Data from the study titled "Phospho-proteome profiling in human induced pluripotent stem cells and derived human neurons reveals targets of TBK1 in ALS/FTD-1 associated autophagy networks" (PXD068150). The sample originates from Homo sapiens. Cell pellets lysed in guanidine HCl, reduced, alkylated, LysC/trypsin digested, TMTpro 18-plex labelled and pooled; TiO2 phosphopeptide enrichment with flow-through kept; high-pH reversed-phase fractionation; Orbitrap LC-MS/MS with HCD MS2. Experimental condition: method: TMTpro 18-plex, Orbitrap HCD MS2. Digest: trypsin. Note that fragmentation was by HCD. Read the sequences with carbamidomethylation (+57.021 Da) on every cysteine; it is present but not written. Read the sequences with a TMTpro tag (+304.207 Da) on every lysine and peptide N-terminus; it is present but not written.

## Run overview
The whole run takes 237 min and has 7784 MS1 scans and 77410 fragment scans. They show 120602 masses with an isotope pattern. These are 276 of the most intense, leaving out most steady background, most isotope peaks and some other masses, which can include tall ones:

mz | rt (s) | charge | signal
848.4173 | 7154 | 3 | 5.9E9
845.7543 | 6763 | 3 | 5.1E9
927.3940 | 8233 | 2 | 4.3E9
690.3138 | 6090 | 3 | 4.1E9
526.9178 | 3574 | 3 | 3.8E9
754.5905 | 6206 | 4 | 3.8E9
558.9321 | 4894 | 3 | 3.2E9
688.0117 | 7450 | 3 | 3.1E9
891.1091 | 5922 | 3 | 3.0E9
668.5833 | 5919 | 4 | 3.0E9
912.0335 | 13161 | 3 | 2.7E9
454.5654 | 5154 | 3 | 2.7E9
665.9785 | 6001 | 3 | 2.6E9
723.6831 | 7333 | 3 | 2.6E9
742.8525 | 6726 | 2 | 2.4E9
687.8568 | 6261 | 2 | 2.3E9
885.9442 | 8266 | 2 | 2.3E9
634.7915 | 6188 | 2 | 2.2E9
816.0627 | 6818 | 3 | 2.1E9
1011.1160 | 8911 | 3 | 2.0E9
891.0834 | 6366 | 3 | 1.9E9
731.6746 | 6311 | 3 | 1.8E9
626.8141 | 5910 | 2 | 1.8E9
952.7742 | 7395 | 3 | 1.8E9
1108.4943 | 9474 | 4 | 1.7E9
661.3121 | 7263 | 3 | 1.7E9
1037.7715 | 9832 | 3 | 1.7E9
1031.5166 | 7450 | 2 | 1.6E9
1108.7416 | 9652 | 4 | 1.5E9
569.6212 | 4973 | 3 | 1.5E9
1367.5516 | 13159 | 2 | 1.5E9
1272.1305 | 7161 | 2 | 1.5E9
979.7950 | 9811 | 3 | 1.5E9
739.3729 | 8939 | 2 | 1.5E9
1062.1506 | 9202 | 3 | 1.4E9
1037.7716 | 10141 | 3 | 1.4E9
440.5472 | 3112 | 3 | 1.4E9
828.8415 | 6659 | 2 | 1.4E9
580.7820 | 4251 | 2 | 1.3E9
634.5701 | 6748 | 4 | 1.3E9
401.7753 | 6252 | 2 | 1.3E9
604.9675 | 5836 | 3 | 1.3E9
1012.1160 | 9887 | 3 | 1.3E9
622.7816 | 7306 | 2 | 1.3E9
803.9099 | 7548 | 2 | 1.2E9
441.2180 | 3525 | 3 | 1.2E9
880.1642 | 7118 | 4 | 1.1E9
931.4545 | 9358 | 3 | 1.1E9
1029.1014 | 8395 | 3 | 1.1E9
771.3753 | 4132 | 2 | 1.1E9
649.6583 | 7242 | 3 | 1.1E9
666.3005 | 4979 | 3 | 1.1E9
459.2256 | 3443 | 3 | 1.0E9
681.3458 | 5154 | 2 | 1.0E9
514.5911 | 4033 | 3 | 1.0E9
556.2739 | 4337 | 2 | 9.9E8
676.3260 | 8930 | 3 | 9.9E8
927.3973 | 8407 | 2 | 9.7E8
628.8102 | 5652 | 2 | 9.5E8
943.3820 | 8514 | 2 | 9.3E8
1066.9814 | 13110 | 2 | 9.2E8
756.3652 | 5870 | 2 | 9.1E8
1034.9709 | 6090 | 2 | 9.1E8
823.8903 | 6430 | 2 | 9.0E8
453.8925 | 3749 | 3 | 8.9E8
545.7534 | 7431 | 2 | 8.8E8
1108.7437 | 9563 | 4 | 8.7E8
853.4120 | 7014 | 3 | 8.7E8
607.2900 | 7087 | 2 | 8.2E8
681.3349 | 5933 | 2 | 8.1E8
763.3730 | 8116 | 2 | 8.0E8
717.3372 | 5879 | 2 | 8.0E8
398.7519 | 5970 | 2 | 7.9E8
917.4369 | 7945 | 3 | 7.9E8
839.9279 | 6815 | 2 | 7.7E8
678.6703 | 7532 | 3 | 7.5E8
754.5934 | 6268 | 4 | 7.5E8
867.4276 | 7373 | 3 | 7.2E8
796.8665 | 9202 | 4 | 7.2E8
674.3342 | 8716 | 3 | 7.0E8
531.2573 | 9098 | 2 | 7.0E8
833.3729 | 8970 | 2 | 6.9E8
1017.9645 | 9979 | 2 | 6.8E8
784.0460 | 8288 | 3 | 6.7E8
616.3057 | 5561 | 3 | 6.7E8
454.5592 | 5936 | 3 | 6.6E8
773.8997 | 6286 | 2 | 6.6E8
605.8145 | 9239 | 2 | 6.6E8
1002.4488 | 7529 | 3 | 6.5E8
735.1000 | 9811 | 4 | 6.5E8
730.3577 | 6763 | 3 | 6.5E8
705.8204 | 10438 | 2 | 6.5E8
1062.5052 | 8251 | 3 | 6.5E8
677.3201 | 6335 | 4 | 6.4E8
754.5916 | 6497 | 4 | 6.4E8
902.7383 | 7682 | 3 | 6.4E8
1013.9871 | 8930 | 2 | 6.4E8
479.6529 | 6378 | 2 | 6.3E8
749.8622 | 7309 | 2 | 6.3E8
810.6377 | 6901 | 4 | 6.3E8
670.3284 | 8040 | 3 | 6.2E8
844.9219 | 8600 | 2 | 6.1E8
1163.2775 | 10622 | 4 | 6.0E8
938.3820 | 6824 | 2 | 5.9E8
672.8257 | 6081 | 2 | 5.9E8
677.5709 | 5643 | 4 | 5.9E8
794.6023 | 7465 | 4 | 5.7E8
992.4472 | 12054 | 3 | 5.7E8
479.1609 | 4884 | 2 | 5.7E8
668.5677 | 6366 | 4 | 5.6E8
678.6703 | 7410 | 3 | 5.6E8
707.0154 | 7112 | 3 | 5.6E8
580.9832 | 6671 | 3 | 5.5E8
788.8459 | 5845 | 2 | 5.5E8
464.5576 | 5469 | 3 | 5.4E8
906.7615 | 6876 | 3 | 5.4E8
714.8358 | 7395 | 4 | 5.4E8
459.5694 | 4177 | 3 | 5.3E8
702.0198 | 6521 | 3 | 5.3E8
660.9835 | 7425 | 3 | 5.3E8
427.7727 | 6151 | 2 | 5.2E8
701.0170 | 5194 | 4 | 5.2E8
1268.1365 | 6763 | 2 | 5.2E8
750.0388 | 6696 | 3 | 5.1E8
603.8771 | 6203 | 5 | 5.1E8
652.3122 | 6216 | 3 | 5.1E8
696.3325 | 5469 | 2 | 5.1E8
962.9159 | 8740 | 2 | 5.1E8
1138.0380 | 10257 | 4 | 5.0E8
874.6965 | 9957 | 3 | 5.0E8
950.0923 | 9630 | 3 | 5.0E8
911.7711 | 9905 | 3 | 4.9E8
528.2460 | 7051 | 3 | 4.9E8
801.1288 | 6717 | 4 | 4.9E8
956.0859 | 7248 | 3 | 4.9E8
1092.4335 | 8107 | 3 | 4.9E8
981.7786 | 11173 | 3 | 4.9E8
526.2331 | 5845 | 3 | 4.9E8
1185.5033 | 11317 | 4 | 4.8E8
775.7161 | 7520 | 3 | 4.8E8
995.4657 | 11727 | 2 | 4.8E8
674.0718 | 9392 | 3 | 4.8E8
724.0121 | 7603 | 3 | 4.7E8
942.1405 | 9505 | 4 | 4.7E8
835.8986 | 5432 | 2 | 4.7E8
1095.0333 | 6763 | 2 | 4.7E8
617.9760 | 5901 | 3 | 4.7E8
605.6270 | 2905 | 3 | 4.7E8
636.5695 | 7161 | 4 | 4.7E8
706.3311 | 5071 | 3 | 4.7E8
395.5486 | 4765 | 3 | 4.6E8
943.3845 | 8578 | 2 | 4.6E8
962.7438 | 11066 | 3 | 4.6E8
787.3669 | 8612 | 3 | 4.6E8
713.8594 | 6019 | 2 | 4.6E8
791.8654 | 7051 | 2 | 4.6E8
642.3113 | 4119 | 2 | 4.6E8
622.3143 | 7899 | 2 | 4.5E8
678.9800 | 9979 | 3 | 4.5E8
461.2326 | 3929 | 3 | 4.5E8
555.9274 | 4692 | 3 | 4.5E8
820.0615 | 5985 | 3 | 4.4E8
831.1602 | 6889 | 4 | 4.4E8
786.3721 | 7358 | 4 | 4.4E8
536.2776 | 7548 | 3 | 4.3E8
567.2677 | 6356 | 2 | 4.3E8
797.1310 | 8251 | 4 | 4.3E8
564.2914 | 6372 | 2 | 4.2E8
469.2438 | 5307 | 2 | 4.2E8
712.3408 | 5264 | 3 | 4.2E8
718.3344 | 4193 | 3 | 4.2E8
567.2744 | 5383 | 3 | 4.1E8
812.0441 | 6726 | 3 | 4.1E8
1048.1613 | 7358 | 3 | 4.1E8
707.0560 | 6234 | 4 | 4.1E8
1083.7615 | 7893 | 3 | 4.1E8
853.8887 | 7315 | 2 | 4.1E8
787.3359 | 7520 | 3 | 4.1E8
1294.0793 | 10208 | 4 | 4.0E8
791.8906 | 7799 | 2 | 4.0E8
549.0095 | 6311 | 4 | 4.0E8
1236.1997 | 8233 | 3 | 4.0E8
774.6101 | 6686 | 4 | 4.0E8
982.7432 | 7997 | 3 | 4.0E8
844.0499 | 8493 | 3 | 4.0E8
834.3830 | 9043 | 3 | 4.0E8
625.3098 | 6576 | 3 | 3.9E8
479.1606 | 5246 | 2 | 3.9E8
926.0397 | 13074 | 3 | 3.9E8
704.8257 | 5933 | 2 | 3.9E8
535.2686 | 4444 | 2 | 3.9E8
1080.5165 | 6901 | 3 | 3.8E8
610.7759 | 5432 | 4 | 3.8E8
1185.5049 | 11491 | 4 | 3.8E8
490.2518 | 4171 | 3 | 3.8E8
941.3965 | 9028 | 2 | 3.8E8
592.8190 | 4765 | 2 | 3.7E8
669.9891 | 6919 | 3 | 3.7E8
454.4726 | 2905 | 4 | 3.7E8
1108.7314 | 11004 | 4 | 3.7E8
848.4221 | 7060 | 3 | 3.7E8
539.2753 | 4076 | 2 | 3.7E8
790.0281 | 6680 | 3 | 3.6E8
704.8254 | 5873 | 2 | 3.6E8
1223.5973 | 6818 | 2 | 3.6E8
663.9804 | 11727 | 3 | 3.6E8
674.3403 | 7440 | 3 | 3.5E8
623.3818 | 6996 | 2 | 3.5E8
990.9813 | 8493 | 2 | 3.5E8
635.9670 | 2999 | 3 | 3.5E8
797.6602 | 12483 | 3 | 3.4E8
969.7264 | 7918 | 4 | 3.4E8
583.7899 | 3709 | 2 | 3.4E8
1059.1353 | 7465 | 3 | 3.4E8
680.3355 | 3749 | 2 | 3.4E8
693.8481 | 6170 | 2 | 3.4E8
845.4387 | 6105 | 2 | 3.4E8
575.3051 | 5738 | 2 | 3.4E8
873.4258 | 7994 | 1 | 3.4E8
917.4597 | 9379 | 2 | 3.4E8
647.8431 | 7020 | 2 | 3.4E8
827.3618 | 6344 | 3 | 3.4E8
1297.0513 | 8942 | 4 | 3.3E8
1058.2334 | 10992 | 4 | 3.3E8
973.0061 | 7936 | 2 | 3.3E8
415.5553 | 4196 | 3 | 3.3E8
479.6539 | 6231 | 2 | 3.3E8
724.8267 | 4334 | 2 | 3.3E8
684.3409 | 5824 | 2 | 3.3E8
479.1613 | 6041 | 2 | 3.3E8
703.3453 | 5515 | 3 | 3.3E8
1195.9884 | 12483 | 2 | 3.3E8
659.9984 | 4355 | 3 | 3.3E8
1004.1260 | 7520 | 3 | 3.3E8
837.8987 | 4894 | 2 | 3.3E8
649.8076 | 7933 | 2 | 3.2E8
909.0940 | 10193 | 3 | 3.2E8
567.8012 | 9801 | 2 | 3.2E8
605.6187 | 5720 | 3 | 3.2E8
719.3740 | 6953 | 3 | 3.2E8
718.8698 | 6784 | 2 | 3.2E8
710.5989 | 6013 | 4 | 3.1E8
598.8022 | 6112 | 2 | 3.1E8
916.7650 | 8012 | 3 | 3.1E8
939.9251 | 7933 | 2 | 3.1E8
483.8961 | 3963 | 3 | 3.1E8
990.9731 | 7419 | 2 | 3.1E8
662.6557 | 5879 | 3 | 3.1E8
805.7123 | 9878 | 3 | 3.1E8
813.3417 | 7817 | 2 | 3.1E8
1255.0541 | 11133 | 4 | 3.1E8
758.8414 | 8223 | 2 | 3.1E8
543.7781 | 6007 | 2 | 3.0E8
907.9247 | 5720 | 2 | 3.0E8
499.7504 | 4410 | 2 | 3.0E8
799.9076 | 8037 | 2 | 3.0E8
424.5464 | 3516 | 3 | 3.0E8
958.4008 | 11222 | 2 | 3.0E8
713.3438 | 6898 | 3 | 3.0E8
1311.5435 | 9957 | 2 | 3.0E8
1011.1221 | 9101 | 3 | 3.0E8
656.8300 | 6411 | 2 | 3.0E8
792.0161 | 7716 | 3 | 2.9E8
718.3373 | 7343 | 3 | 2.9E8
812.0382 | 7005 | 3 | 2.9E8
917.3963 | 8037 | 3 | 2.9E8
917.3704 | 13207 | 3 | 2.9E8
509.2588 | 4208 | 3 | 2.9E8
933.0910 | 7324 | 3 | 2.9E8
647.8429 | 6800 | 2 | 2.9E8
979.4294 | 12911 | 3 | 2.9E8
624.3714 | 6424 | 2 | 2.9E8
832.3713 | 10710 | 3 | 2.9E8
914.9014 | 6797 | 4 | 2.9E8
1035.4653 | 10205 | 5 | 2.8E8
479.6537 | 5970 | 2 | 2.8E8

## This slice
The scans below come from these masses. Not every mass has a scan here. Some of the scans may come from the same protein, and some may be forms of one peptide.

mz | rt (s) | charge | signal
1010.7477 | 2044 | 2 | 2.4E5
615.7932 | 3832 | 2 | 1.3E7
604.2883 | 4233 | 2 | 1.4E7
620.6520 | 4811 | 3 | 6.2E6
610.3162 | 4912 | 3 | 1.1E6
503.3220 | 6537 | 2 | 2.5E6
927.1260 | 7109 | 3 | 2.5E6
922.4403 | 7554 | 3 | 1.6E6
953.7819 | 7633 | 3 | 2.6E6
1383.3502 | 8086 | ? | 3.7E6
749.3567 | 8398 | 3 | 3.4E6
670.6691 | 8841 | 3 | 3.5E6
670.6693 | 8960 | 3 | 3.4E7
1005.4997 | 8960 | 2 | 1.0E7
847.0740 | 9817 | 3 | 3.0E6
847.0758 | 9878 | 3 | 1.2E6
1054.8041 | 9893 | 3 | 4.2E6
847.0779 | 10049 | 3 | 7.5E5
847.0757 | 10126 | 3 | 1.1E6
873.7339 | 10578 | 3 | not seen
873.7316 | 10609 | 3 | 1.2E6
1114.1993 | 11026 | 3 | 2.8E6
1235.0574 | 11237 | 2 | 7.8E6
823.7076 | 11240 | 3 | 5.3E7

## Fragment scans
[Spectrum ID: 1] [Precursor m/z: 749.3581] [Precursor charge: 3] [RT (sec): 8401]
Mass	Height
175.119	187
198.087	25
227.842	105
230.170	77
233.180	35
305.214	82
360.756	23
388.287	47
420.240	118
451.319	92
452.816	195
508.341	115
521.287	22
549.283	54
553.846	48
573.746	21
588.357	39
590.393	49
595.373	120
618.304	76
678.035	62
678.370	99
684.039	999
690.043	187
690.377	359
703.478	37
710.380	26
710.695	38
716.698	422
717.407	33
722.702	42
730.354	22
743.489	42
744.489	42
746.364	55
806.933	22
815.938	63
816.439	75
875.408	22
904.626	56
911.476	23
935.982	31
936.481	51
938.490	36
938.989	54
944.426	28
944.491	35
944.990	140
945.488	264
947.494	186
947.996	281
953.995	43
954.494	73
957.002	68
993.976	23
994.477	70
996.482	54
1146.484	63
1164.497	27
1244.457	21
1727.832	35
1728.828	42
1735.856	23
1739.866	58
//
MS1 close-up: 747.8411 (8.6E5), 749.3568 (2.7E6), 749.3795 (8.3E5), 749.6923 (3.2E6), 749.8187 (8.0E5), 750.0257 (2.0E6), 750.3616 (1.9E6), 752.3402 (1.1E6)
First choice: DES(ph)QES(ph)SDALLKR (confidence 0.95); DES(ph)QESS(ph)DALLKR (confidence 0.05)
The fragments leave the site open.
From: Cell division cycle-associated 7-like protein (CDCA7L, Q96GN5)
Ions assigned under the best match: 175.119 y1+ | 360.756 y3++ | 904.626 y5+ | 452.816 y5++ | 553.846 y7++ | 420.240 b1+ | 549.283 b2+ | 590.393 y2-NH3+ | 703.478 y3-NH3+ | 588.357 y8-H3PO4++ | 618.304 b3-H3PO4+ | 746.364 b4-H3PO4+ | 875.408 b5-H3PO4+ | 1244.457 b8-H3PO4+ | 521.287 a2+ | 716.698 prec-H3PO4+++ | 305.214 tag ion

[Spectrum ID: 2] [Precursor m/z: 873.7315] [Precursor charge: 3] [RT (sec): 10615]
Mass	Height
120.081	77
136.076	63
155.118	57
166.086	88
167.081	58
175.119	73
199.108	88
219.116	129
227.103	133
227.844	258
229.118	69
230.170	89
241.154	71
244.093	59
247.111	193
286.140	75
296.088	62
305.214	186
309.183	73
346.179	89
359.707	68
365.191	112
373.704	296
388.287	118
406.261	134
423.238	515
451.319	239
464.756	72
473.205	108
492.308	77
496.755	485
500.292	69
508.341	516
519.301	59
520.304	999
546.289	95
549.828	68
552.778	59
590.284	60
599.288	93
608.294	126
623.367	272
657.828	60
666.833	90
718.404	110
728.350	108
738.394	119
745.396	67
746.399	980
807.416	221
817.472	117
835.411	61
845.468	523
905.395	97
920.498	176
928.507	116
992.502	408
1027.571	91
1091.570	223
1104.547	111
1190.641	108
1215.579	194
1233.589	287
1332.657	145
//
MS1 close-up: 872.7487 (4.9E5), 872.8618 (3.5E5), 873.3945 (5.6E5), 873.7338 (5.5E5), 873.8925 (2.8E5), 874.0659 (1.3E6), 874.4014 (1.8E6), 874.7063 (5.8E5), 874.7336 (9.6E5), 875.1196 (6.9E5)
First choice: TNPEVM(ox)VVES(ph)DLS(ph)DDGK (confidence 0.99)
From: Cell division cycle-associated 7-like protein (CDCA7L, Q96GN5)
Ions assigned: 451.319 y1+ | 508.341 y2+ | 623.367 y3+ | 738.394 y4+ | 905.395 y5+ | 406.261 b1+ | 520.304 b2+ | 746.399 b4+ | 845.468 b5+ | 992.502 b6+ | 1091.570 b7+ | 1190.641 b8+ | 807.416 y5-H3PO4+ | 920.498 y6-H3PO4+ | 928.507 b6-CH4SO+ | 1027.571 b7-CH4SO+ | 492.308 a2+ | 718.404 a4+ | 817.472 a5+ | 199.108 int(PE-CO) | 219.116 int(VM(ox)-CO) | 227.103 int(PE) | 229.118 int(EV) | 247.111 int(VM(ox)) | 346.179 int(VM(ox)V) | 473.205 int(PEVM(ox)) | 305.214 tag ion

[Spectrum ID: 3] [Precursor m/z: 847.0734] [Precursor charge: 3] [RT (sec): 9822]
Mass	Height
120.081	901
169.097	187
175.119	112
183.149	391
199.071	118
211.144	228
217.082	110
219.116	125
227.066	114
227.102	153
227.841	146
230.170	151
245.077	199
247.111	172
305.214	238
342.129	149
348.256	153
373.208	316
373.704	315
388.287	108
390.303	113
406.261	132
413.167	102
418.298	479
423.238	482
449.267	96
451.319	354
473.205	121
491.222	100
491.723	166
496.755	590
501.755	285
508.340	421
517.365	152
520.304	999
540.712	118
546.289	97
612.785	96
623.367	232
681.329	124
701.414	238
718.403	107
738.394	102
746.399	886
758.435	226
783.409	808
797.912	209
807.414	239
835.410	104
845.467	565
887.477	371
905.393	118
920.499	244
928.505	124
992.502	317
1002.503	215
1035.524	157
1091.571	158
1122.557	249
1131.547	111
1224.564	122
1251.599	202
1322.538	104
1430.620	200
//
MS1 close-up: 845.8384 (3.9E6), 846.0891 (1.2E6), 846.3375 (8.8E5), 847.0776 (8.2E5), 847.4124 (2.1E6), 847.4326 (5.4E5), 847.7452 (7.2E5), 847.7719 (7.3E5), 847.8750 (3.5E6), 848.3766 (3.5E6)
Compared with scan 2, the neutral mass is about 79.97 Da lighter. The peaks in common include scan 2's b5+, b6+, b7+, y1+, y2+, y3+, y4+ and y5+.
First choice: TNPEVM(ox)VVESDLS(ph)DDGK (confidence 0.99)
From: Cell division cycle-associated 7-like protein (CDCA7L, Q96GN5)
Ions assigned: 451.319 y1+ | 508.340 y2+ | 623.367 y3+ | 738.394 y4+ | 905.393 y5+ | 406.261 b1+ | 520.304 b2+ | 746.399 b4+ | 845.467 b5+ | 992.502 b6+ | 1091.571 b7+ | 807.414 y5-H3PO4+ | 920.499 y6-H3PO4+ | 1035.524 y7-H3PO4+ | 1122.557 y8-H3PO4+ | 1251.599 y9-H3PO4+ | 928.505 b6-CH4SO+ | 718.403 a4+ | 473.205 int(PEVM(ox)) | 305.214 tag ion

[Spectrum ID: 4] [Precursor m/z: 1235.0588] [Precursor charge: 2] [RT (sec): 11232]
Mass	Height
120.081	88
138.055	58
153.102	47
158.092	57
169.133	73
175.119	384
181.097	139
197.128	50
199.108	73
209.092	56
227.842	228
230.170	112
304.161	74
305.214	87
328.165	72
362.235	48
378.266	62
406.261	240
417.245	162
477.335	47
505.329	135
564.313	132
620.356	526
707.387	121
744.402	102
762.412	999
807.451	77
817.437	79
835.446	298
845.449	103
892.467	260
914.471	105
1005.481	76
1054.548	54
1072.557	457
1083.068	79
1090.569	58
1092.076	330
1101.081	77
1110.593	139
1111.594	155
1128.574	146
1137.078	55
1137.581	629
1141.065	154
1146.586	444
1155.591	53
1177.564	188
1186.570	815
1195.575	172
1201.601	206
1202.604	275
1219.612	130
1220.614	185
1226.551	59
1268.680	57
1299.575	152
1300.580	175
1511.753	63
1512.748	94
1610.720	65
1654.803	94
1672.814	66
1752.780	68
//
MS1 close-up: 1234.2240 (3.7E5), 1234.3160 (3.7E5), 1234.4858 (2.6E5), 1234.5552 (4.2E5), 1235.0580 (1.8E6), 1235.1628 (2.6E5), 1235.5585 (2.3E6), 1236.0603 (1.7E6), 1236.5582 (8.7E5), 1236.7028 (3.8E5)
First choice: TVDSQGPT(ph)PVCT(ph)PTFLER (confidence 0.98)
From: MKI67 FHA domain-interacting nucleolar phosphoprotein (NIFK, Q9BYG3)
Ions assigned: 175.119 y1+ | 304.161 y2+ | 417.245 y3+ | 564.313 y4+ | 762.412 y6+ | 1299.575 y10+ | 406.261 b1+ | 505.329 b2+ | 620.356 b3+ | 707.387 b4+ | 835.446 b5+ | 892.467 b6+ | 158.092 y1-NH3+ | 744.402 y6-H2O+ | 845.449 y7-H3PO4+ | 1005.481 y8-H3PO4+ | 1201.601 y10-H3PO4+ | 817.437 b5-H2O+ | 1072.557 b8-H3PO4+ | 1268.680 b10-H3PO4+ | 378.266 a1+ | 477.335 a2+ | 807.451 a5+ | 1226.551 prec-NH3++ | 169.133 int(PV-CO) | 181.097 int(PT-H2O) | 197.128 int(PV) | 199.108 int(PT) | 120.081 imm(F) | 305.214 tag ion | 1202.604 y10-H3PO4+ M+1 | 1300.580 y10+ M+1

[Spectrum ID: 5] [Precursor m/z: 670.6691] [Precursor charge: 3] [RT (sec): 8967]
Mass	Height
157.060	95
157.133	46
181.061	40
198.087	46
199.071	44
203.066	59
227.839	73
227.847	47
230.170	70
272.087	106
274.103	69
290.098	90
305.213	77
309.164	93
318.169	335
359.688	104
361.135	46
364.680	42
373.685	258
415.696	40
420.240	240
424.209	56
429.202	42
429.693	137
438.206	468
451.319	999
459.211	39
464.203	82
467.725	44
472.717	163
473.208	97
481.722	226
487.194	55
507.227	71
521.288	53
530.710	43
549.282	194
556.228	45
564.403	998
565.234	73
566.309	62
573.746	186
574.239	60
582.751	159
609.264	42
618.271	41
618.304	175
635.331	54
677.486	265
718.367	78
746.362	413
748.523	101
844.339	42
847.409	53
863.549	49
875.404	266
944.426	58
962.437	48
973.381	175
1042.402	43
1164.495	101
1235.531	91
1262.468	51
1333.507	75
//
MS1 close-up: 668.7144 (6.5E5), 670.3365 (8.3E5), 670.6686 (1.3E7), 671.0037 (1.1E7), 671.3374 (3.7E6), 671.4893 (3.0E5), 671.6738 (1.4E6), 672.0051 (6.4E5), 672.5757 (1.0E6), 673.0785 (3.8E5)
First choice: DES(ph)QESSDALLK (confidence 0.99)
From: Cell division cycle-associated 7-like protein (CDCA7L, Q96GN5)
Ions assigned: 451.319 y1+ | 564.403 y2+ | 677.486 y3+ | 748.523 y4+ | 863.549 y5+ | 420.240 b1+ | 549.282 b2+ | 844.339 b4+ | 973.381 b5+ | 1262.468 b8+ | 1333.507 b9+ | 618.304 b3-H3PO4+ | 746.362 b4-H3PO4+ | 875.404 b5-H3PO4+ | 962.437 b6-H3PO4+ | 1042.402 b6-H2O+ | 1164.495 b8-H3PO4+ | 1235.531 b9-H3PO4+ | 521.288 a2+ | 203.066 int(SD) | 272.087 int(SSD-H2O) | 274.103 int(SDA) | 290.098 int(SSD) | 361.135 int(SSDA) | 305.213 tag ion

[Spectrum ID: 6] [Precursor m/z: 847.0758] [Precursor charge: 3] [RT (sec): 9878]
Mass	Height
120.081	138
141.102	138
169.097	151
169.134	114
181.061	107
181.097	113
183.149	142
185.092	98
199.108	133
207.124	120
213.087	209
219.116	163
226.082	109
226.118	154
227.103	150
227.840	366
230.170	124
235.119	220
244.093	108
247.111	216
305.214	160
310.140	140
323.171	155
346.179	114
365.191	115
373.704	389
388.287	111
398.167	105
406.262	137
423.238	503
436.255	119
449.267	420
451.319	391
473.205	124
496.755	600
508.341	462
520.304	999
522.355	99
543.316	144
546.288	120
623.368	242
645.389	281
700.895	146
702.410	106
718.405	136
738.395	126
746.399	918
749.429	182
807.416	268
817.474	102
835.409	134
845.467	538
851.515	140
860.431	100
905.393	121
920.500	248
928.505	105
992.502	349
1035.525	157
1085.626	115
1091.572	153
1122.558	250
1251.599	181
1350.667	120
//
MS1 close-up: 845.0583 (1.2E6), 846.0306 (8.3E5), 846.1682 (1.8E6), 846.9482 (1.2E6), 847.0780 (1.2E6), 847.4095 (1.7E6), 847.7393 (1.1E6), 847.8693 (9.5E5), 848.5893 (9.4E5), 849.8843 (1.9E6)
The same precursor as scan 3. Recurring here: that scan's b5+, b6+, b7+, y1+, y2+, y3+, y4+ and y5+.
First choice: TNPEVM(ox)VVESDLS(ph)DDGK (confidence 0.99)
From: Cell division cycle-associated 7-like protein (CDCA7L, Q96GN5)
Ions assigned: 451.319 y1+ | 508.341 y2+ | 623.368 y3+ | 738.395 y4+ | 905.393 y5+ | 406.262 b1+ | 520.304 b2+ | 746.399 b4+ | 845.467 b5+ | 992.502 b6+ | 1091.572 b7+ | 807.416 y5-H3PO4+ | 920.500 y6-H3PO4+ | 1035.525 y7-H3PO4+ | 1122.558 y8-H3PO4+ | 1251.599 y9-H3PO4+ | 1350.667 y10-H3PO4+ | 928.505 b6-CH4SO+ | 718.405 a4+ | 817.474 a5+ | 199.108 int(PE-CO) | 219.116 int(VM(ox)-CO) | 227.103 int(PE) | 247.111 int(VM(ox)) | 346.179 int(VM(ox)V) | 473.205 int(PEVM(ox)) | 305.214 tag ion

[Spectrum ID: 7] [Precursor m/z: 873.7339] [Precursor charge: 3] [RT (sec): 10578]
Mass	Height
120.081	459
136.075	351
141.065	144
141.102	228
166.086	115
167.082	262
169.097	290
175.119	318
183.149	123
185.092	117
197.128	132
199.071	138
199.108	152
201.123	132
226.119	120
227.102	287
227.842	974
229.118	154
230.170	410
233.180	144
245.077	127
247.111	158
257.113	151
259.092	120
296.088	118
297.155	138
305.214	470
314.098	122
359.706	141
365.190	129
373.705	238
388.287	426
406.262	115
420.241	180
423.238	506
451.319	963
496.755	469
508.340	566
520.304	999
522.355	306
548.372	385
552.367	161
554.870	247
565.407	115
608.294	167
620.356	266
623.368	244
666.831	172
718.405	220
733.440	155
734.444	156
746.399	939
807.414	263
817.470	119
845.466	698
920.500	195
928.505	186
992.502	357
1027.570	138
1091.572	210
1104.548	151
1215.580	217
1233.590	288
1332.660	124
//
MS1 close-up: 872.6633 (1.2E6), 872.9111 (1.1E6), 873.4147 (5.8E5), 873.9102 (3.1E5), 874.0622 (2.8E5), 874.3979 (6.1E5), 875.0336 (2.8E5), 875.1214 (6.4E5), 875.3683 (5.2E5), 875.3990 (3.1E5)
Same precursor as scan 2. Shared peaks include that scan's b2+, b4+, b5+, b6+, b7+, y1+, y2+ and y3+.
First choice: TNPEVM(ox)VVES(ph)DLS(ph)DDGK (confidence 0.99)
From: Cell division cycle-associated 7-like protein (CDCA7L, Q96GN5)
Ions assigned: 451.319 y1+ | 508.340 y2+ | 623.368 y3+ | 406.262 b1+ | 520.304 b2+ | 746.399 b4+ | 845.466 b5+ | 992.502 b6+ | 1091.572 b7+ | 807.414 y5-H3PO4+ | 920.500 y6-H3PO4+ | 928.505 b6-CH4SO+ | 1027.570 b7-CH4SO+ | 718.405 a4+ | 817.470 a5+ | 305.214 tag ion

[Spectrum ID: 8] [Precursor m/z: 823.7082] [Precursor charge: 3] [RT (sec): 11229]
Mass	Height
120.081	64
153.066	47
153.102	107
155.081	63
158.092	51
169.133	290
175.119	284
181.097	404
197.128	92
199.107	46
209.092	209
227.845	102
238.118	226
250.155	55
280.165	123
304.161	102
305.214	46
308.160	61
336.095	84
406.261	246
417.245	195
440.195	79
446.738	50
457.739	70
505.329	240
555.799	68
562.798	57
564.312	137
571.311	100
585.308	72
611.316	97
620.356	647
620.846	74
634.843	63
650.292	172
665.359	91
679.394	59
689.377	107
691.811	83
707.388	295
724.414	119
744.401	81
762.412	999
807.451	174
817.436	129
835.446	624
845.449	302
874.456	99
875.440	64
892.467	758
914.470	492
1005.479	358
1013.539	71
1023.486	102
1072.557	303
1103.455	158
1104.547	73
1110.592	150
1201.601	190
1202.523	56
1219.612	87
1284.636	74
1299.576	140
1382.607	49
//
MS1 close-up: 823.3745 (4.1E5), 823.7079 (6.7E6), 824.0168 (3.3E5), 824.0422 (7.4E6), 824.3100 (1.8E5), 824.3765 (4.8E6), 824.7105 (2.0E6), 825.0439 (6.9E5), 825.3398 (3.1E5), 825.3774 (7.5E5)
The same neutral mass as scan 4, at another charge and at about the same time. Recurring here: scan 4's b5+, b6+, y1+, y2+, y3+, y4+, y6+ and y10+.
First choice: TVDSQGPT(ph)PVCT(ph)PTFLER (confidence 0.99)
From: MKI67 FHA domain-interacting nucleolar phosphoprotein (NIFK, Q9BYG3)
Ions assigned: 175.119 y1+ | 304.161 y2+ | 417.245 y3+ | 564.312 y4+ | 665.359 y5+ | 762.412 y6+ | 1103.455 y8+ | 1202.523 y9+ | 1299.576 y10+ | 650.292 y10++ | 406.261 b1+ | 505.329 b2+ | 620.356 b3+ | 707.388 b4+ | 835.446 b5+ | 892.467 b6+ | 158.092 y1-NH3+ | 744.401 y6-H2O+ | 845.449 y7-H3PO4+ | 1005.479 y8-H3PO4+ | 1104.547 y9-H3PO4+ | 1201.601 y10-H3PO4+ | 1382.607 y11-H3PO4+ | 691.811 y11-H3PO4++ | 689.377 b4-H2O+ | 817.436 b5-H2O+ | 874.456 b6-H2O+ | 875.440 b6-NH3+ | 1072.557 b8-H3PO4+ | 679.394 a4+ | 807.451 a5+ | 155.081 int(GP) | 169.133 int(PV-CO) | 181.097 int(PT-H2O) | 197.128 int(PV) | 199.107 int(PT) | 336.095 int(GPT(ph)) | 120.081 imm(F) | 305.214 tag ion

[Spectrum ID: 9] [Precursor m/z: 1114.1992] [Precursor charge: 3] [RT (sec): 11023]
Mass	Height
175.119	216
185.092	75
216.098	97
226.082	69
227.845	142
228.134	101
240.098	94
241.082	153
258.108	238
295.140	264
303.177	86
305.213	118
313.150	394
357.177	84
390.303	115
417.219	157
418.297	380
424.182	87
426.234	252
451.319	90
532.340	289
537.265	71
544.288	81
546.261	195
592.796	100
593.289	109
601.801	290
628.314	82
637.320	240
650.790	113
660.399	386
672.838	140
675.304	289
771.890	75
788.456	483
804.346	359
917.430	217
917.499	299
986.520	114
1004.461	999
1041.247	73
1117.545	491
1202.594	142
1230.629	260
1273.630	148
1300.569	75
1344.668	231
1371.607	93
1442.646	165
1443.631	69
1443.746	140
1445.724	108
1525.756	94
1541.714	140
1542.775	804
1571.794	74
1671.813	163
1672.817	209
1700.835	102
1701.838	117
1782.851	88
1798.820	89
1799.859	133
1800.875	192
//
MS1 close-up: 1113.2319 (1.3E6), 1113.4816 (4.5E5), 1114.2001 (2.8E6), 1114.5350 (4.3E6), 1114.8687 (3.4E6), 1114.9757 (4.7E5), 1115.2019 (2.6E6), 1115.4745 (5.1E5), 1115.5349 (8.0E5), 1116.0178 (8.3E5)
First choice: INQQES(ph)TDAAVQEPSQLISLEEENQR (confidence 0.85); INQQEST(ph)DAAVQEPSQLISLEEENQR (confidence 0.10)
The fragments leave the site open.
From: Islet cell autoantigen 1 (ICA1, Q05084)
Ions assigned under the best match: 175.119 y1+ | 303.177 y2+ | 417.219 y3+ | 546.261 y4+ | 675.304 y5+ | 804.346 y6+ | 917.430 y7+ | 1004.461 y8+ | 1117.545 y9+ | 1230.629 y10+ | 1445.724 y12+ | 1542.775 y13+ | 771.890 y13++ | 1671.813 y14+ | 1799.859 y15+ | 418.297 b1+ | 532.340 b2+ | 660.399 b3+ | 788.456 b4+ | 917.499 b5+ | 1300.569 b8+ | 1371.607 b9+ | 1442.646 b10+ | 1541.714 b11+ | 1798.820 b13+ | 1525.756 y13-NH3+ | 1782.851 y15-NH3+ | 986.520 b6-H3PO4+ | 1202.594 b8-H3PO4+ | 1273.630 b9-H3PO4+ | 1344.668 b10-H3PO4+ | 1443.746 b11-H3PO4+ | 1571.794 b12-H3PO4+ | 1700.835 b13-H3PO4+ | 390.303 a1+ | 185.092 int(PS) | 216.098 int(SQ) | 228.134 int(VQ) | 240.098 int(QE-H2O) | 258.108 int(QE) | 295.140 int(PSQ-H2O) | 313.150 int(PSQ) | 357.177 int(VQE) | 426.234 int(PSQL) | 305.213 tag ion | 1672.817 y14+ M+1 | 1701.838 b13-H3PO4+ M+1 | 1800.875 y15+ M+1

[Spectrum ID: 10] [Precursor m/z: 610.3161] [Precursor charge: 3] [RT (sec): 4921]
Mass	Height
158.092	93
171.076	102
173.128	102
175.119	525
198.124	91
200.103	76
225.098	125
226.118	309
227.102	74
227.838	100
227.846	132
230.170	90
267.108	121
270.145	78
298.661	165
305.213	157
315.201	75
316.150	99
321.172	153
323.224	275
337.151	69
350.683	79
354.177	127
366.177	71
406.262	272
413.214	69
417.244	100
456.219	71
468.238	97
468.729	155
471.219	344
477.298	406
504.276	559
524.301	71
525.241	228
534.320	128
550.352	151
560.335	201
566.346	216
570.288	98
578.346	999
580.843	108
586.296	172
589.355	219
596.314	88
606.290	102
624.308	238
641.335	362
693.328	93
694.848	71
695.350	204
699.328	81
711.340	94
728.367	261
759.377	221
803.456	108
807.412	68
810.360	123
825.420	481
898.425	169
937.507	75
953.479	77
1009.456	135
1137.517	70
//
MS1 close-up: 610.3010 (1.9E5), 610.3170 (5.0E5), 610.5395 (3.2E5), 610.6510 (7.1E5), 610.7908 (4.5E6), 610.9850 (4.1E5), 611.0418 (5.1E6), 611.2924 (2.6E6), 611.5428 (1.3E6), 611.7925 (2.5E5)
First choice: no peptide assigned

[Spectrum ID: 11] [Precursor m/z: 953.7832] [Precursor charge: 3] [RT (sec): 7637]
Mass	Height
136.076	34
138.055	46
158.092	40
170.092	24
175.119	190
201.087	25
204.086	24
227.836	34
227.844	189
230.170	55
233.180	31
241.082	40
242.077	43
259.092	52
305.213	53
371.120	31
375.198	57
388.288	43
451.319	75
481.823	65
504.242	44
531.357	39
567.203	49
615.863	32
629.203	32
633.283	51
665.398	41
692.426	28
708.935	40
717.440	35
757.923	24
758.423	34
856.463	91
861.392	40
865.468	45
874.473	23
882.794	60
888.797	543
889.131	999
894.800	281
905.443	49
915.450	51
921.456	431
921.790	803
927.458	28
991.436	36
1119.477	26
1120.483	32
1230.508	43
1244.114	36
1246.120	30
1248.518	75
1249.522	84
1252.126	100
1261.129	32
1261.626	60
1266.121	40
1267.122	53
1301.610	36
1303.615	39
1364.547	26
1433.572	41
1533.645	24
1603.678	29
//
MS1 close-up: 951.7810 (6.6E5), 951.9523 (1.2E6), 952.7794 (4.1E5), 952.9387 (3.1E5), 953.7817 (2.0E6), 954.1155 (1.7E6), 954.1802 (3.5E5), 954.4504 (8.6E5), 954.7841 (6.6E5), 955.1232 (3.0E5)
First choice: KRS(ph)VAVS(ph)DEEEVEEEAER (confidence 0.90)
From: ATPase MORC2 (MORC2, Q9Y6X9)
Ions assigned: 175.119 y1+ | 375.198 y3+ | 504.242 y4+ | 633.283 y5+ | 861.392 y7+ | 1119.477 y9+ | 1248.518 y10+ | 615.863 b5++ | 665.398 b6++ | 158.092 y1-NH3+ | 1230.508 y10-H2O+ | 481.823 b3-H3PO4++ | 531.357 b4-H3PO4++ | 305.213 tag ion | 1120.483 y9+ M+1 | 1249.522 y10+ M+1

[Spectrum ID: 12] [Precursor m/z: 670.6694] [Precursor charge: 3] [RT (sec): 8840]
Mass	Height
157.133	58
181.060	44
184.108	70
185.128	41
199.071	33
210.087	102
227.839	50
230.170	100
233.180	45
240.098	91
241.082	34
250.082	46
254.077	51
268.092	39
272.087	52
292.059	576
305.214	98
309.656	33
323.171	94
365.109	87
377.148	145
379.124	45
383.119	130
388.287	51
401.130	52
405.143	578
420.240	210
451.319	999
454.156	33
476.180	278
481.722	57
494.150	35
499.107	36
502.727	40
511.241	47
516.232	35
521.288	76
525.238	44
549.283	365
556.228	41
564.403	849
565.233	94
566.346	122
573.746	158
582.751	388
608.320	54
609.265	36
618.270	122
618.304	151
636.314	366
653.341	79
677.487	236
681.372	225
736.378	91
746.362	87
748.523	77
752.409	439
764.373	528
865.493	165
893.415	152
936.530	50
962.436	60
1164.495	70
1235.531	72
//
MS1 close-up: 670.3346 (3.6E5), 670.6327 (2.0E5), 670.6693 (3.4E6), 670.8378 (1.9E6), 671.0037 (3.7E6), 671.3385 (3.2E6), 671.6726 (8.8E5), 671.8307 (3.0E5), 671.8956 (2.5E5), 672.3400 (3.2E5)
The same precursor as scan 5, but 2 min earlier. A modification may sit on another residue here, which would move the fragments between the two sites. Recurring here: that scan's b1+, b2+, y1+, y2+, y3+ and y4+.
First choice: DESQES(ph)SDALLK (confidence 0.85); DESQESS(ph)DALLK (confidence 0.10)
The fragments leave the site open.
From: Cell division cycle-associated 7-like protein (CDCA7L, Q96GN5)
Ions assigned under the best match: 451.319 y1+ | 564.403 y2+ | 677.487 y3+ | 748.523 y4+ | 420.240 b1+ | 549.283 b2+ | 636.314 b3+ | 764.373 b4+ | 893.415 b5+ | 618.304 b3-H2O+ | 746.362 b4-H2O+ | 962.436 b6-H3PO4+ | 1164.495 b8-H3PO4+ | 1235.531 b9-H3PO4+ | 521.288 a2+ | 608.320 a3+ | 736.378 a4+ | 157.133 int(AL-CO) | 185.128 int(AL) | 499.107 int(ES(ph)SD) | 305.214 tag ion

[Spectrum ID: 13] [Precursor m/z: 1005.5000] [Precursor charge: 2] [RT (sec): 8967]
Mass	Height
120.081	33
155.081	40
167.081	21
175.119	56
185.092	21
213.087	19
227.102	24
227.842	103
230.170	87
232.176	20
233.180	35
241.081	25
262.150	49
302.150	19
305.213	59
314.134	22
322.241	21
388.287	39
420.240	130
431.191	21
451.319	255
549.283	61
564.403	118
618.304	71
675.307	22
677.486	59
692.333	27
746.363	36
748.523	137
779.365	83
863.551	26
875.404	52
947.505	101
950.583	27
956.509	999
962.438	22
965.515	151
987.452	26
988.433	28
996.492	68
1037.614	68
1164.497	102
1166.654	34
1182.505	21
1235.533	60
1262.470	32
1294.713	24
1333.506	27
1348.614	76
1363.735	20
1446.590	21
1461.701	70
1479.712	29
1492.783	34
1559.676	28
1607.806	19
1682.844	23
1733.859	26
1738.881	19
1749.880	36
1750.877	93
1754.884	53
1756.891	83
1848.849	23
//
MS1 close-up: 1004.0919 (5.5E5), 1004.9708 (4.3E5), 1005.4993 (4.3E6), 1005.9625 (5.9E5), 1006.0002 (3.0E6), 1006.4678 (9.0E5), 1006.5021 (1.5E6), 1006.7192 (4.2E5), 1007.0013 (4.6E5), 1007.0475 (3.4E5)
Same neutral mass as scan 5, at another charge and at about the same time. Shared peaks include that scan's b2+, b8+, b9+, y1+, y2+, y3+, y4+ and y5+.
First choice: DES(ph)QESSDALLK (confidence 0.99)
From: Cell division cycle-associated 7-like protein (CDCA7L, Q96GN5)
Ions assigned: 451.319 y1+ | 564.403 y2+ | 677.486 y3+ | 748.523 y4+ | 863.551 y5+ | 950.583 y6+ | 1037.614 y7+ | 1166.654 y8+ | 1294.713 y9+ | 1461.701 y10+ | 420.240 b1+ | 549.283 b2+ | 1262.470 b8+ | 1333.506 b9+ | 1446.590 b10+ | 1559.676 b11+ | 1363.735 y10-H3PO4+ | 1492.783 y11-H3PO4+ | 618.304 b3-H3PO4+ | 746.363 b4-H3PO4+ | 875.404 b5-H3PO4+ | 962.438 b6-H3PO4+ | 1164.497 b8-H3PO4+ | 1235.533 b9-H3PO4+ | 1348.614 b10-H3PO4+ | 956.509 prec-H3PO4++ | 996.492 prec-H2O++ | 305.213 tag ion

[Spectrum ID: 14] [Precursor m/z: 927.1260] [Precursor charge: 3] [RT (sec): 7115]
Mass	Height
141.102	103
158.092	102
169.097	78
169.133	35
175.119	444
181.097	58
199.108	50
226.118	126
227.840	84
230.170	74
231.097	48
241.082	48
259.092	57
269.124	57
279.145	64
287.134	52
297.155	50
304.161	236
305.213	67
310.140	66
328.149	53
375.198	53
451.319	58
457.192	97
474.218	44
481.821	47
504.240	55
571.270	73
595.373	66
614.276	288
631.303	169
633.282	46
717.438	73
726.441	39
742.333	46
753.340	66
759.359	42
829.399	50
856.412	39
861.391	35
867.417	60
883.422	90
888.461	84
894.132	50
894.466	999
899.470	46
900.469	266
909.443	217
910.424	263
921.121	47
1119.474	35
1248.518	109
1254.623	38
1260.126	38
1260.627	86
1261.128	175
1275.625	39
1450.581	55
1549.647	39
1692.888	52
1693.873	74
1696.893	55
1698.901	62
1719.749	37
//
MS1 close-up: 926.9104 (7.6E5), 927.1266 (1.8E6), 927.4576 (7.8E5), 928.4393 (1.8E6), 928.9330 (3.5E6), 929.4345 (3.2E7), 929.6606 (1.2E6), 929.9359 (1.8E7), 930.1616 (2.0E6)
Against scan 11, this peptide measures about 79.97 Da lighter. Recurring here: scan 11's y1+, y3+, y4+, y5+, y7+, y9+ and y10+.
First choice: KRS(ph)VAVSDEEEVEEEAER (confidence 0.99)
From: ATPase MORC2 (MORC2, Q9Y6X9)
Ions assigned: 175.119 y1+ | 304.161 y2+ | 375.198 y3+ | 504.240 y4+ | 633.282 y5+ | 861.391 y7+ | 1119.474 y9+ | 1248.518 y10+ | 1450.581 y12+ | 1549.647 y13+ | 1719.749 y15+ | 158.092 y1-NH3+ | 287.134 y2-NH3+ | 481.821 b3-H3PO4++ | 717.438 b8-H3PO4++ | 894.466 prec-H3PO4+++ | 921.121 prec-H2O+++ | 305.213 tag ion

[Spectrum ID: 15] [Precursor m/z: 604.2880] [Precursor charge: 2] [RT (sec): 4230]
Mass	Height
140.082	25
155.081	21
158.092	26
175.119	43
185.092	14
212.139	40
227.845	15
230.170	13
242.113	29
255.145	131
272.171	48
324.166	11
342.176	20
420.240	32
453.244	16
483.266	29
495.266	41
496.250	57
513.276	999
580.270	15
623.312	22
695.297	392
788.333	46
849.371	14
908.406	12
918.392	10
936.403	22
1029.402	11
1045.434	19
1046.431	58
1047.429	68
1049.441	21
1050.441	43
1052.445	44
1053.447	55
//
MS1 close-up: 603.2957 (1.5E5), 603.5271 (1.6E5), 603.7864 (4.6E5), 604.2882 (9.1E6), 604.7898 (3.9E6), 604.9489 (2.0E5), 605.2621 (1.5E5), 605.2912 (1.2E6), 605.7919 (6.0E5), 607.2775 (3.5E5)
First choice: DCDPGSPR (confidence 0.99)
From: Vigilin (HDLBP, Q00341)
Ions assigned: 175.119 y1+ | 272.171 y2+ | 513.276 y5+ | 788.333 y7+ | 420.240 b1+ | 580.270 b2+ | 695.297 b3+ | 849.371 b5+ | 936.403 b6+ | 158.092 y1-NH3+ | 255.145 y2-NH3+ | 342.176 y3-NH3+ | 495.266 y5-H2O+ | 496.250 y5-NH3+ | 918.392 b6-H2O+ | 908.406 a6+ | 155.081 int(PG) | 185.092 int(SP) | 242.113 int(PGS)

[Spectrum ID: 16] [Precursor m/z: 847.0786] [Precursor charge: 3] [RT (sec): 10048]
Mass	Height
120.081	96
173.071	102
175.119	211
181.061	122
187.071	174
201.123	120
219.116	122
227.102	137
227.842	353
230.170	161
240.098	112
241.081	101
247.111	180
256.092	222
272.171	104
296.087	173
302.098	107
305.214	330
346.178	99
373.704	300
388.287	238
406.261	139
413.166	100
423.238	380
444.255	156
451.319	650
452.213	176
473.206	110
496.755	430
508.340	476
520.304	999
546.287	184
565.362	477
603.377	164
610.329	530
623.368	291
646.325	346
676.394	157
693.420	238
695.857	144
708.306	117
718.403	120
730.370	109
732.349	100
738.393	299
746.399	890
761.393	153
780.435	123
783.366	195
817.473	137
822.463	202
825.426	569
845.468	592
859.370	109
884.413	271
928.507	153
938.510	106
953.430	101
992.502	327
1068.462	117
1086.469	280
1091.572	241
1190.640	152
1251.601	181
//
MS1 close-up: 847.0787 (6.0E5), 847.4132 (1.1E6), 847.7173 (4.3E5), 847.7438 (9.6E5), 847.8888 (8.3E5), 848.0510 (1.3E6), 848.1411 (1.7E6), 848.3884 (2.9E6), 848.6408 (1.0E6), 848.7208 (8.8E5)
Same precursor as scan 6, but 3 min later. A modification may sit on another residue here, which would move the fragments between the two sites. Shared peaks include scan 6's b4+, b5+, b6+, b7+, y1+, y2+, y3+ and y4+.
First choice: TNPEVM(ox)VVES(ph)DLSDDGK (confidence 0.99)
From: Cell division cycle-associated 7-like protein (CDCA7L, Q96GN5)
Ions assigned: 451.319 y1+ | 508.340 y2+ | 623.368 y3+ | 738.393 y4+ | 825.426 y5+ | 938.510 y6+ | 406.261 b1+ | 520.304 b2+ | 746.399 b4+ | 845.468 b5+ | 992.502 b6+ | 1091.572 b7+ | 1190.640 b8+ | 1251.601 y9-H3PO4+ | 928.507 b6-CH4SO+ | 718.403 a4+ | 817.473 a5+ | 346.178 int(VM(ox)V) | 473.206 int(PEVM(ox)) | 305.214 tag ion

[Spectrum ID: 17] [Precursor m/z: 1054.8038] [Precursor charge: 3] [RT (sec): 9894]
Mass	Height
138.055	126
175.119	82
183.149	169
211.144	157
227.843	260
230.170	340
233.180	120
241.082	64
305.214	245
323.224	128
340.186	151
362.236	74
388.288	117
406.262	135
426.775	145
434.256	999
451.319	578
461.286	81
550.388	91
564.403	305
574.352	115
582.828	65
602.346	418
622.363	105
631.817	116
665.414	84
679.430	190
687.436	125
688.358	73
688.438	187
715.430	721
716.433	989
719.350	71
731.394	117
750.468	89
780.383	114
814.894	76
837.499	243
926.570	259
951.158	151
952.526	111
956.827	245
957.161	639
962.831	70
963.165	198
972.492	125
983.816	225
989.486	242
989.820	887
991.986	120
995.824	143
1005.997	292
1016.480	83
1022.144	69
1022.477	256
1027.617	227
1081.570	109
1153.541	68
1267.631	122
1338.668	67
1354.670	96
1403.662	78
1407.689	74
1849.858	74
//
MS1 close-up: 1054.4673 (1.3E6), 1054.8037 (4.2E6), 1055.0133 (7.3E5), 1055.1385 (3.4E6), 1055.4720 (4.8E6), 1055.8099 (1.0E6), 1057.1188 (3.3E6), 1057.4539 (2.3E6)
First choice: KDS(ph)NELS(ph)DS(ph)AGEEDSADLK (confidence 0.99)
From: ATPase MORC2 (MORC2, Q9Y6X9)
Ions assigned: 451.319 y1+ | 564.403 y2+ | 679.430 y3+ | 750.468 y4+ | 837.499 y5+ | 952.526 y6+ | 1081.570 y7+ | 1267.631 y9+ | 1338.668 y10+ | 426.775 b2++ | 631.817 b5++ | 688.358 b6++ | 1407.689 y11-H3PO4+ | 461.286 b3-H3PO4++ | 582.828 b5-H3PO4++ | 780.383 b8-H3PO4++ | 1022.144 prec-H3PO4+++ | 305.214 tag ion

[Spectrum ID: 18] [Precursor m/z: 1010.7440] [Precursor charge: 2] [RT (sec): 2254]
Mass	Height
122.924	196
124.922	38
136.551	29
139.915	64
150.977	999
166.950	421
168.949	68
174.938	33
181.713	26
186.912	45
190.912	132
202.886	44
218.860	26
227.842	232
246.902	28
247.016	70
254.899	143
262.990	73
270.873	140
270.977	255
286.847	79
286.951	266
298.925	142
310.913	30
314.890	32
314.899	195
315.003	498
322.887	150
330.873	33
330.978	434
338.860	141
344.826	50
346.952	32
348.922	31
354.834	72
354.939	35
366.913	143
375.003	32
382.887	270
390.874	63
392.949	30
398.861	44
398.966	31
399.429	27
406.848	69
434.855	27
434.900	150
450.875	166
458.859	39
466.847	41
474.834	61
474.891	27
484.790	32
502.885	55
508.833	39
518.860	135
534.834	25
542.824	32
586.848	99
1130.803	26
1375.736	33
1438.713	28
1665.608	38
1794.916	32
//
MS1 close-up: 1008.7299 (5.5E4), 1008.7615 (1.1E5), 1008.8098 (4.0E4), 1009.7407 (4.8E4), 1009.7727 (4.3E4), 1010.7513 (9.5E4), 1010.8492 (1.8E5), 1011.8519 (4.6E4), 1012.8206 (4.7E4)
First choice: no reliable match

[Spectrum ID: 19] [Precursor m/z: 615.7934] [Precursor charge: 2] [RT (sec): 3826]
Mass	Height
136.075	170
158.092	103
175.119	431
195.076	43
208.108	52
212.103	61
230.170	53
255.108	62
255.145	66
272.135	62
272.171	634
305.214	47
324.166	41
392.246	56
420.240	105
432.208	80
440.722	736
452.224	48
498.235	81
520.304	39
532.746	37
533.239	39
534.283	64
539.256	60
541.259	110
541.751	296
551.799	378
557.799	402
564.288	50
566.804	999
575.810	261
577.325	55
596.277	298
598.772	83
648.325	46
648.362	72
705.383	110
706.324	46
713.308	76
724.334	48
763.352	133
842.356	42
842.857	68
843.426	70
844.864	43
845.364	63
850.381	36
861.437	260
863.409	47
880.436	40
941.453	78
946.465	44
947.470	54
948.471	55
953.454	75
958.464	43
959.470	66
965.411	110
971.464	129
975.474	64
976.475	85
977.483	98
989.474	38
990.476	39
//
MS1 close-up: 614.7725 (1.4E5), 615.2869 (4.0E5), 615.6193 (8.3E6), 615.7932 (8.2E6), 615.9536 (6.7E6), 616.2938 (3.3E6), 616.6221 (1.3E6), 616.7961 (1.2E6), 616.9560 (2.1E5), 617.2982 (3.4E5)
First choice: SQGAGSS(ph)PR (confidence 0.90); SQGAGS(ph)SPR (confidence 0.05)
The fragments leave the site open.
From: Zinc finger protein 414 (ZNF414, Q96IQ9)
Ions assigned under the best match: 175.119 y1+ | 272.171 y2+ | 392.246 b1+ | 520.304 b2+ | 577.325 b3+ | 648.362 b4+ | 705.383 b5+ | 158.092 y1-NH3+ | 255.145 y2-NH3+ | 861.437 b7-H3PO4+ | 566.804 prec-H3PO4++ | 305.214 tag ion

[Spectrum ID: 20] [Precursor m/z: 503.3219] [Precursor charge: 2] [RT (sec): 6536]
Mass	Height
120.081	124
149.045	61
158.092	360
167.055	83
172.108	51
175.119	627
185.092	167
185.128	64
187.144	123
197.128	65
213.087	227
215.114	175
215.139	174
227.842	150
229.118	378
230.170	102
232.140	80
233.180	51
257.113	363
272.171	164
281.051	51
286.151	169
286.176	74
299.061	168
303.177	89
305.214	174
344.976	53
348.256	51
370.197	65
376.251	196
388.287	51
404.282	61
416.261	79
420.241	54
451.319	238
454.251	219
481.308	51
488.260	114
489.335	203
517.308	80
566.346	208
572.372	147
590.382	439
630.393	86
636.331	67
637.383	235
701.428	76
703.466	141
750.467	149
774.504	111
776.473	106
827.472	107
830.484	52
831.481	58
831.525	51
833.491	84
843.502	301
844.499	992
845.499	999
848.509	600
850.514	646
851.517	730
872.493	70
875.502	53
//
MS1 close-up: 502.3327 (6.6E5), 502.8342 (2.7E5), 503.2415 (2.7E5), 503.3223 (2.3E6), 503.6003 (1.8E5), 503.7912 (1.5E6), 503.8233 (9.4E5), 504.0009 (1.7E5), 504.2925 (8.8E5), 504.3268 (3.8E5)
First choice: AITIAGR (confidence 0.99)
From: Dihydropyrimidinase-related protein 1 (CRMP1, Q14194)
Ions assigned: 175.119 y1+ | 232.140 y2+ | 303.177 y3+ | 416.261 y4+ | 517.308 y5+ | 630.393 y6+ | 376.251 b1+ | 489.335 b2+ | 590.382 b3+ | 703.466 b4+ | 774.504 b5+ | 831.525 b6+ | 158.092 y1-NH3+ | 215.114 y2-NH3+ | 286.151 y3-NH3+ | 572.372 b3-H2O+ | 348.256 a1+ | 286.176 int(TIA) | 305.214 tag ion

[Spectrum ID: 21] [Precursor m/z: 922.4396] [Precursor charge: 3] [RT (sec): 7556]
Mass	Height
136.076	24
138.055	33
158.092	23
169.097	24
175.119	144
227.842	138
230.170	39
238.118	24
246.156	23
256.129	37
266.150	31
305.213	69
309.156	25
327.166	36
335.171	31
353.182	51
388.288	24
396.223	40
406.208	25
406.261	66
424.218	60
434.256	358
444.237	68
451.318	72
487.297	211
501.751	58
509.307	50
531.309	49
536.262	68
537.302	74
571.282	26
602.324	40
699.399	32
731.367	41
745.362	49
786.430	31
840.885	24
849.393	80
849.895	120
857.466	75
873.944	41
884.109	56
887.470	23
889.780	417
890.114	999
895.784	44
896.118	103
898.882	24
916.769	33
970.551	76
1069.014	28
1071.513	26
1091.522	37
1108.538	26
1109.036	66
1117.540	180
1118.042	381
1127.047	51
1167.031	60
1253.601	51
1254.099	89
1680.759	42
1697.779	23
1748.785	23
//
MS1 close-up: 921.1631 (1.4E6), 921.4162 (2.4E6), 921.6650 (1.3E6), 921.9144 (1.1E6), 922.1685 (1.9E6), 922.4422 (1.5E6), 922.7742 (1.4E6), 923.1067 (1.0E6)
First choice: EPPASALPGSQAADS(ph)DREDAAVAR (confidence 0.98)
From: snRNA-activating protein complex subunit 3 (SNAPC3, Q92966)
Ions assigned: 175.119 y1+ | 246.156 y2+ | 487.297 y5+ | 602.324 y6+ | 731.367 y7+ | 887.470 y8+ | 444.237 y8++ | 501.751 y9++ | 434.256 b1+ | 531.309 b2+ | 699.399 b4+ | 786.430 b5+ | 857.466 b6+ | 970.551 b7+ | 158.092 y1-NH3+ | 1071.513 y10-H3PO4+ | 536.262 y10-H3PO4++ | 1697.779 y17-H3PO4+ | 849.393 y17-H3PO4++ | 1069.014 y22-H3PO4++ | 1117.540 y23-H3PO4++ | 406.261 a1+ | 889.780 prec-H3PO4+++ | 916.769 prec-NH3+++ | 169.097 int(PA) | 238.118 int(PAS-H2O) | 256.129 int(PAS) | 266.150 int(PPA) | 327.166 int(PASA) | 353.182 int(PPAS) | 424.218 int(PPASA) | 537.302 int(PPASAL) | 305.213 tag ion | 849.895 y17-H3PO4++ M+1 | 890.114 prec-H3PO4+++ M+1 | 1118.042 y23-H3PO4++ M+1

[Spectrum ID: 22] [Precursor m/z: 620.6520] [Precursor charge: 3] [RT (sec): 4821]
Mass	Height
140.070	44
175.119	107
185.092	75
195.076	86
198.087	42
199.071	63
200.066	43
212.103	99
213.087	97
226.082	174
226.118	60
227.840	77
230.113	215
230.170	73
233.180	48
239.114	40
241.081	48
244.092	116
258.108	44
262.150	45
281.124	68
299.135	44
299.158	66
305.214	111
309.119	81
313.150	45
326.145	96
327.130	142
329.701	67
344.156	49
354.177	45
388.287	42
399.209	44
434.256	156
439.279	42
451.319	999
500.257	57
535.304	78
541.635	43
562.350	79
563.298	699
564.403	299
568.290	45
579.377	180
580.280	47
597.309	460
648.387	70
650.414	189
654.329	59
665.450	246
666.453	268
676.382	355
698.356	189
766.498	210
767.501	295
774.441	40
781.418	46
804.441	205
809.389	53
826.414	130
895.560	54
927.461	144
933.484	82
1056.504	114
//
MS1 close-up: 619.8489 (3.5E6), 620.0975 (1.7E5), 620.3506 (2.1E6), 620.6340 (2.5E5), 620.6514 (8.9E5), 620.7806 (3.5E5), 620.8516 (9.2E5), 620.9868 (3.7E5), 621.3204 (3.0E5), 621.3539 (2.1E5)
First choice: EEIQETQTPTHSR (confidence 0.99)
From: MKI67 FHA domain-interacting nucleolar phosphoprotein (NIFK, Q9BYG3)
Ions assigned: 175.119 y1+ | 262.150 y2+ | 399.209 y3+ | 500.257 y4+ | 597.309 y5+ | 299.158 y5++ | 698.356 y6+ | 826.414 y7+ | 927.461 y8+ | 1056.504 y9+ | 434.256 b1+ | 563.298 b2+ | 676.382 b3+ | 804.441 b4+ | 933.484 b5+ | 580.280 y5-NH3+ | 809.389 y7-NH3+ | 535.304 a2+ | 648.387 a3+ | 326.145 int(THS) | 305.214 tag ion

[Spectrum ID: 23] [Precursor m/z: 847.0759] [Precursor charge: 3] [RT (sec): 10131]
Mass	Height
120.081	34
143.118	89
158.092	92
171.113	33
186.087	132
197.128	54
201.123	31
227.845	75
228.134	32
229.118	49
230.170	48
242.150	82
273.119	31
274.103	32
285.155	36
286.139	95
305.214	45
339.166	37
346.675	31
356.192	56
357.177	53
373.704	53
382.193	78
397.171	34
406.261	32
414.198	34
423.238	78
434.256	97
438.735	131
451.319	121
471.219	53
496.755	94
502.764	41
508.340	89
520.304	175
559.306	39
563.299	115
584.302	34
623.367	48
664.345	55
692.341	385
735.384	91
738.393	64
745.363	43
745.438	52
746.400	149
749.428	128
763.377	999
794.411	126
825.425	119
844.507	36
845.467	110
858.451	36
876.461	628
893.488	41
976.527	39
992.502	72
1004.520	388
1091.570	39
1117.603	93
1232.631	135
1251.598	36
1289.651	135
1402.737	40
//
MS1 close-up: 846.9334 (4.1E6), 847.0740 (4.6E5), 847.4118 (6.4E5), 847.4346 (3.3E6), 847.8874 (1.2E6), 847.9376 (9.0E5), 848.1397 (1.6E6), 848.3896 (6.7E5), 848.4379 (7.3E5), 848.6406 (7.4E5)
Same precursor as scan 6, but 4 min later. A modification may sit on another residue here, which would move the fragments between the two sites. The peaks in common include scan 6's b4+, b5+, b6+, b7+, y1+, y2+, y3+ and y4+.
First choice: TNPEVM(ox)VVES(ph)DLSDDGK (confidence 0.95)
From: Cell division cycle-associated 7-like protein (CDCA7L, Q96GN5)
Ions assigned: 451.319 y1+ | 508.340 y2+ | 623.367 y3+ | 738.393 y4+ | 825.425 y5+ | 406.261 b1+ | 520.304 b2+ | 746.400 b4+ | 845.467 b5+ | 992.502 b6+ | 1091.570 b7+ | 1251.598 y9-H3PO4+ | 305.214 tag ion

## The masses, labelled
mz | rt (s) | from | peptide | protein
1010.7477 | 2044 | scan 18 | unknown | -
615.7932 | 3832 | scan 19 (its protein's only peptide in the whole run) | SQGAGSS(ph)PR (site uncertain) | ZNF414 (rests on one peptide)
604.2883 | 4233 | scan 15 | DCDPGSPR | HDLBP
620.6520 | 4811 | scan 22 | EEIQETQTPTHSR | NIFK
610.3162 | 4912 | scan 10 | unknown | -
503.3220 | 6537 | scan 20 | AITIAGR | CRMP1
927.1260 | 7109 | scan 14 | KRS(ph)VAVSDEEEVEEEAER | MORC2
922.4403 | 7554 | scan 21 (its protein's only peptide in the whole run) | EPPASALPGSQAADS(ph)DREDAAVAR | SNAPC3 (rests on one peptide)
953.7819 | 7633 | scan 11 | KRS(ph)VAVS(ph)DEEEVEEEAER | MORC2
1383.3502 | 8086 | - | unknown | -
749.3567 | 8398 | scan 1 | DES(ph)QES(ph)SDALLKR (site uncertain) | CDCA7L
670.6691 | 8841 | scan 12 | DESQES(ph)SDALLK (site uncertain) | CDCA7L
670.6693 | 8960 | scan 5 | DES(ph)QESSDALLK | CDCA7L
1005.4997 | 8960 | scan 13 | DES(ph)QESSDALLK | CDCA7L
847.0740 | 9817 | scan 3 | TNPEVM(ox)VVESDLS(ph)DDGK | CDCA7L
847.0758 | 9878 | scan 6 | TNPEVM(ox)VVESDLS(ph)DDGK | CDCA7L
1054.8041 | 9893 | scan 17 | KDS(ph)NELS(ph)DS(ph)AGEEDSADLK | MORC2
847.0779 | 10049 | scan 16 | TNPEVM(ox)VVES(ph)DLSDDGK | CDCA7L
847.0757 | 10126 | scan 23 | TNPEVM(ox)VVES(ph)DLSDDGK | CDCA7L
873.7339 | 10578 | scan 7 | TNPEVM(ox)VVES(ph)DLS(ph)DDGK | CDCA7L
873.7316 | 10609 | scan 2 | TNPEVM(ox)VVES(ph)DLS(ph)DDGK | CDCA7L
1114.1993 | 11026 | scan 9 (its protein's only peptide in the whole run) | INQQES(ph)TDAAVQEPSQLISLEEENQR (site uncertain) | ICA1 (rests on one peptide)
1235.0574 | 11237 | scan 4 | TVDSQGPT(ph)PVCT(ph)PTFLER | NIFK
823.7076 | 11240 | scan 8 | TVDSQGPT(ph)PVCT(ph)PTFLER | NIFK

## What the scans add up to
- Scans 1, 2, 3, 5, 6, 7, 12, 13, 16 and 23: 3 peptides of Cell division cycle-associated 7-like protein (CDCA7L, Q96GN5). These scans cover residues 96-112 and 205-217 of its 454 residues.
- Scans 4, 8 and 22: 2 peptides of MKI67 FHA domain-interacting nucleolar phosphoprotein (NIFK, Q9BYG3). These scans cover residues 227-244 and 272-284 of its 293 residues.
- Scans 11, 14 and 17: 2 peptides of ATPase MORC2 (MORC2, Q9Y6X9). These scans cover residues 737-754 and 771-789 of its 1032 residues.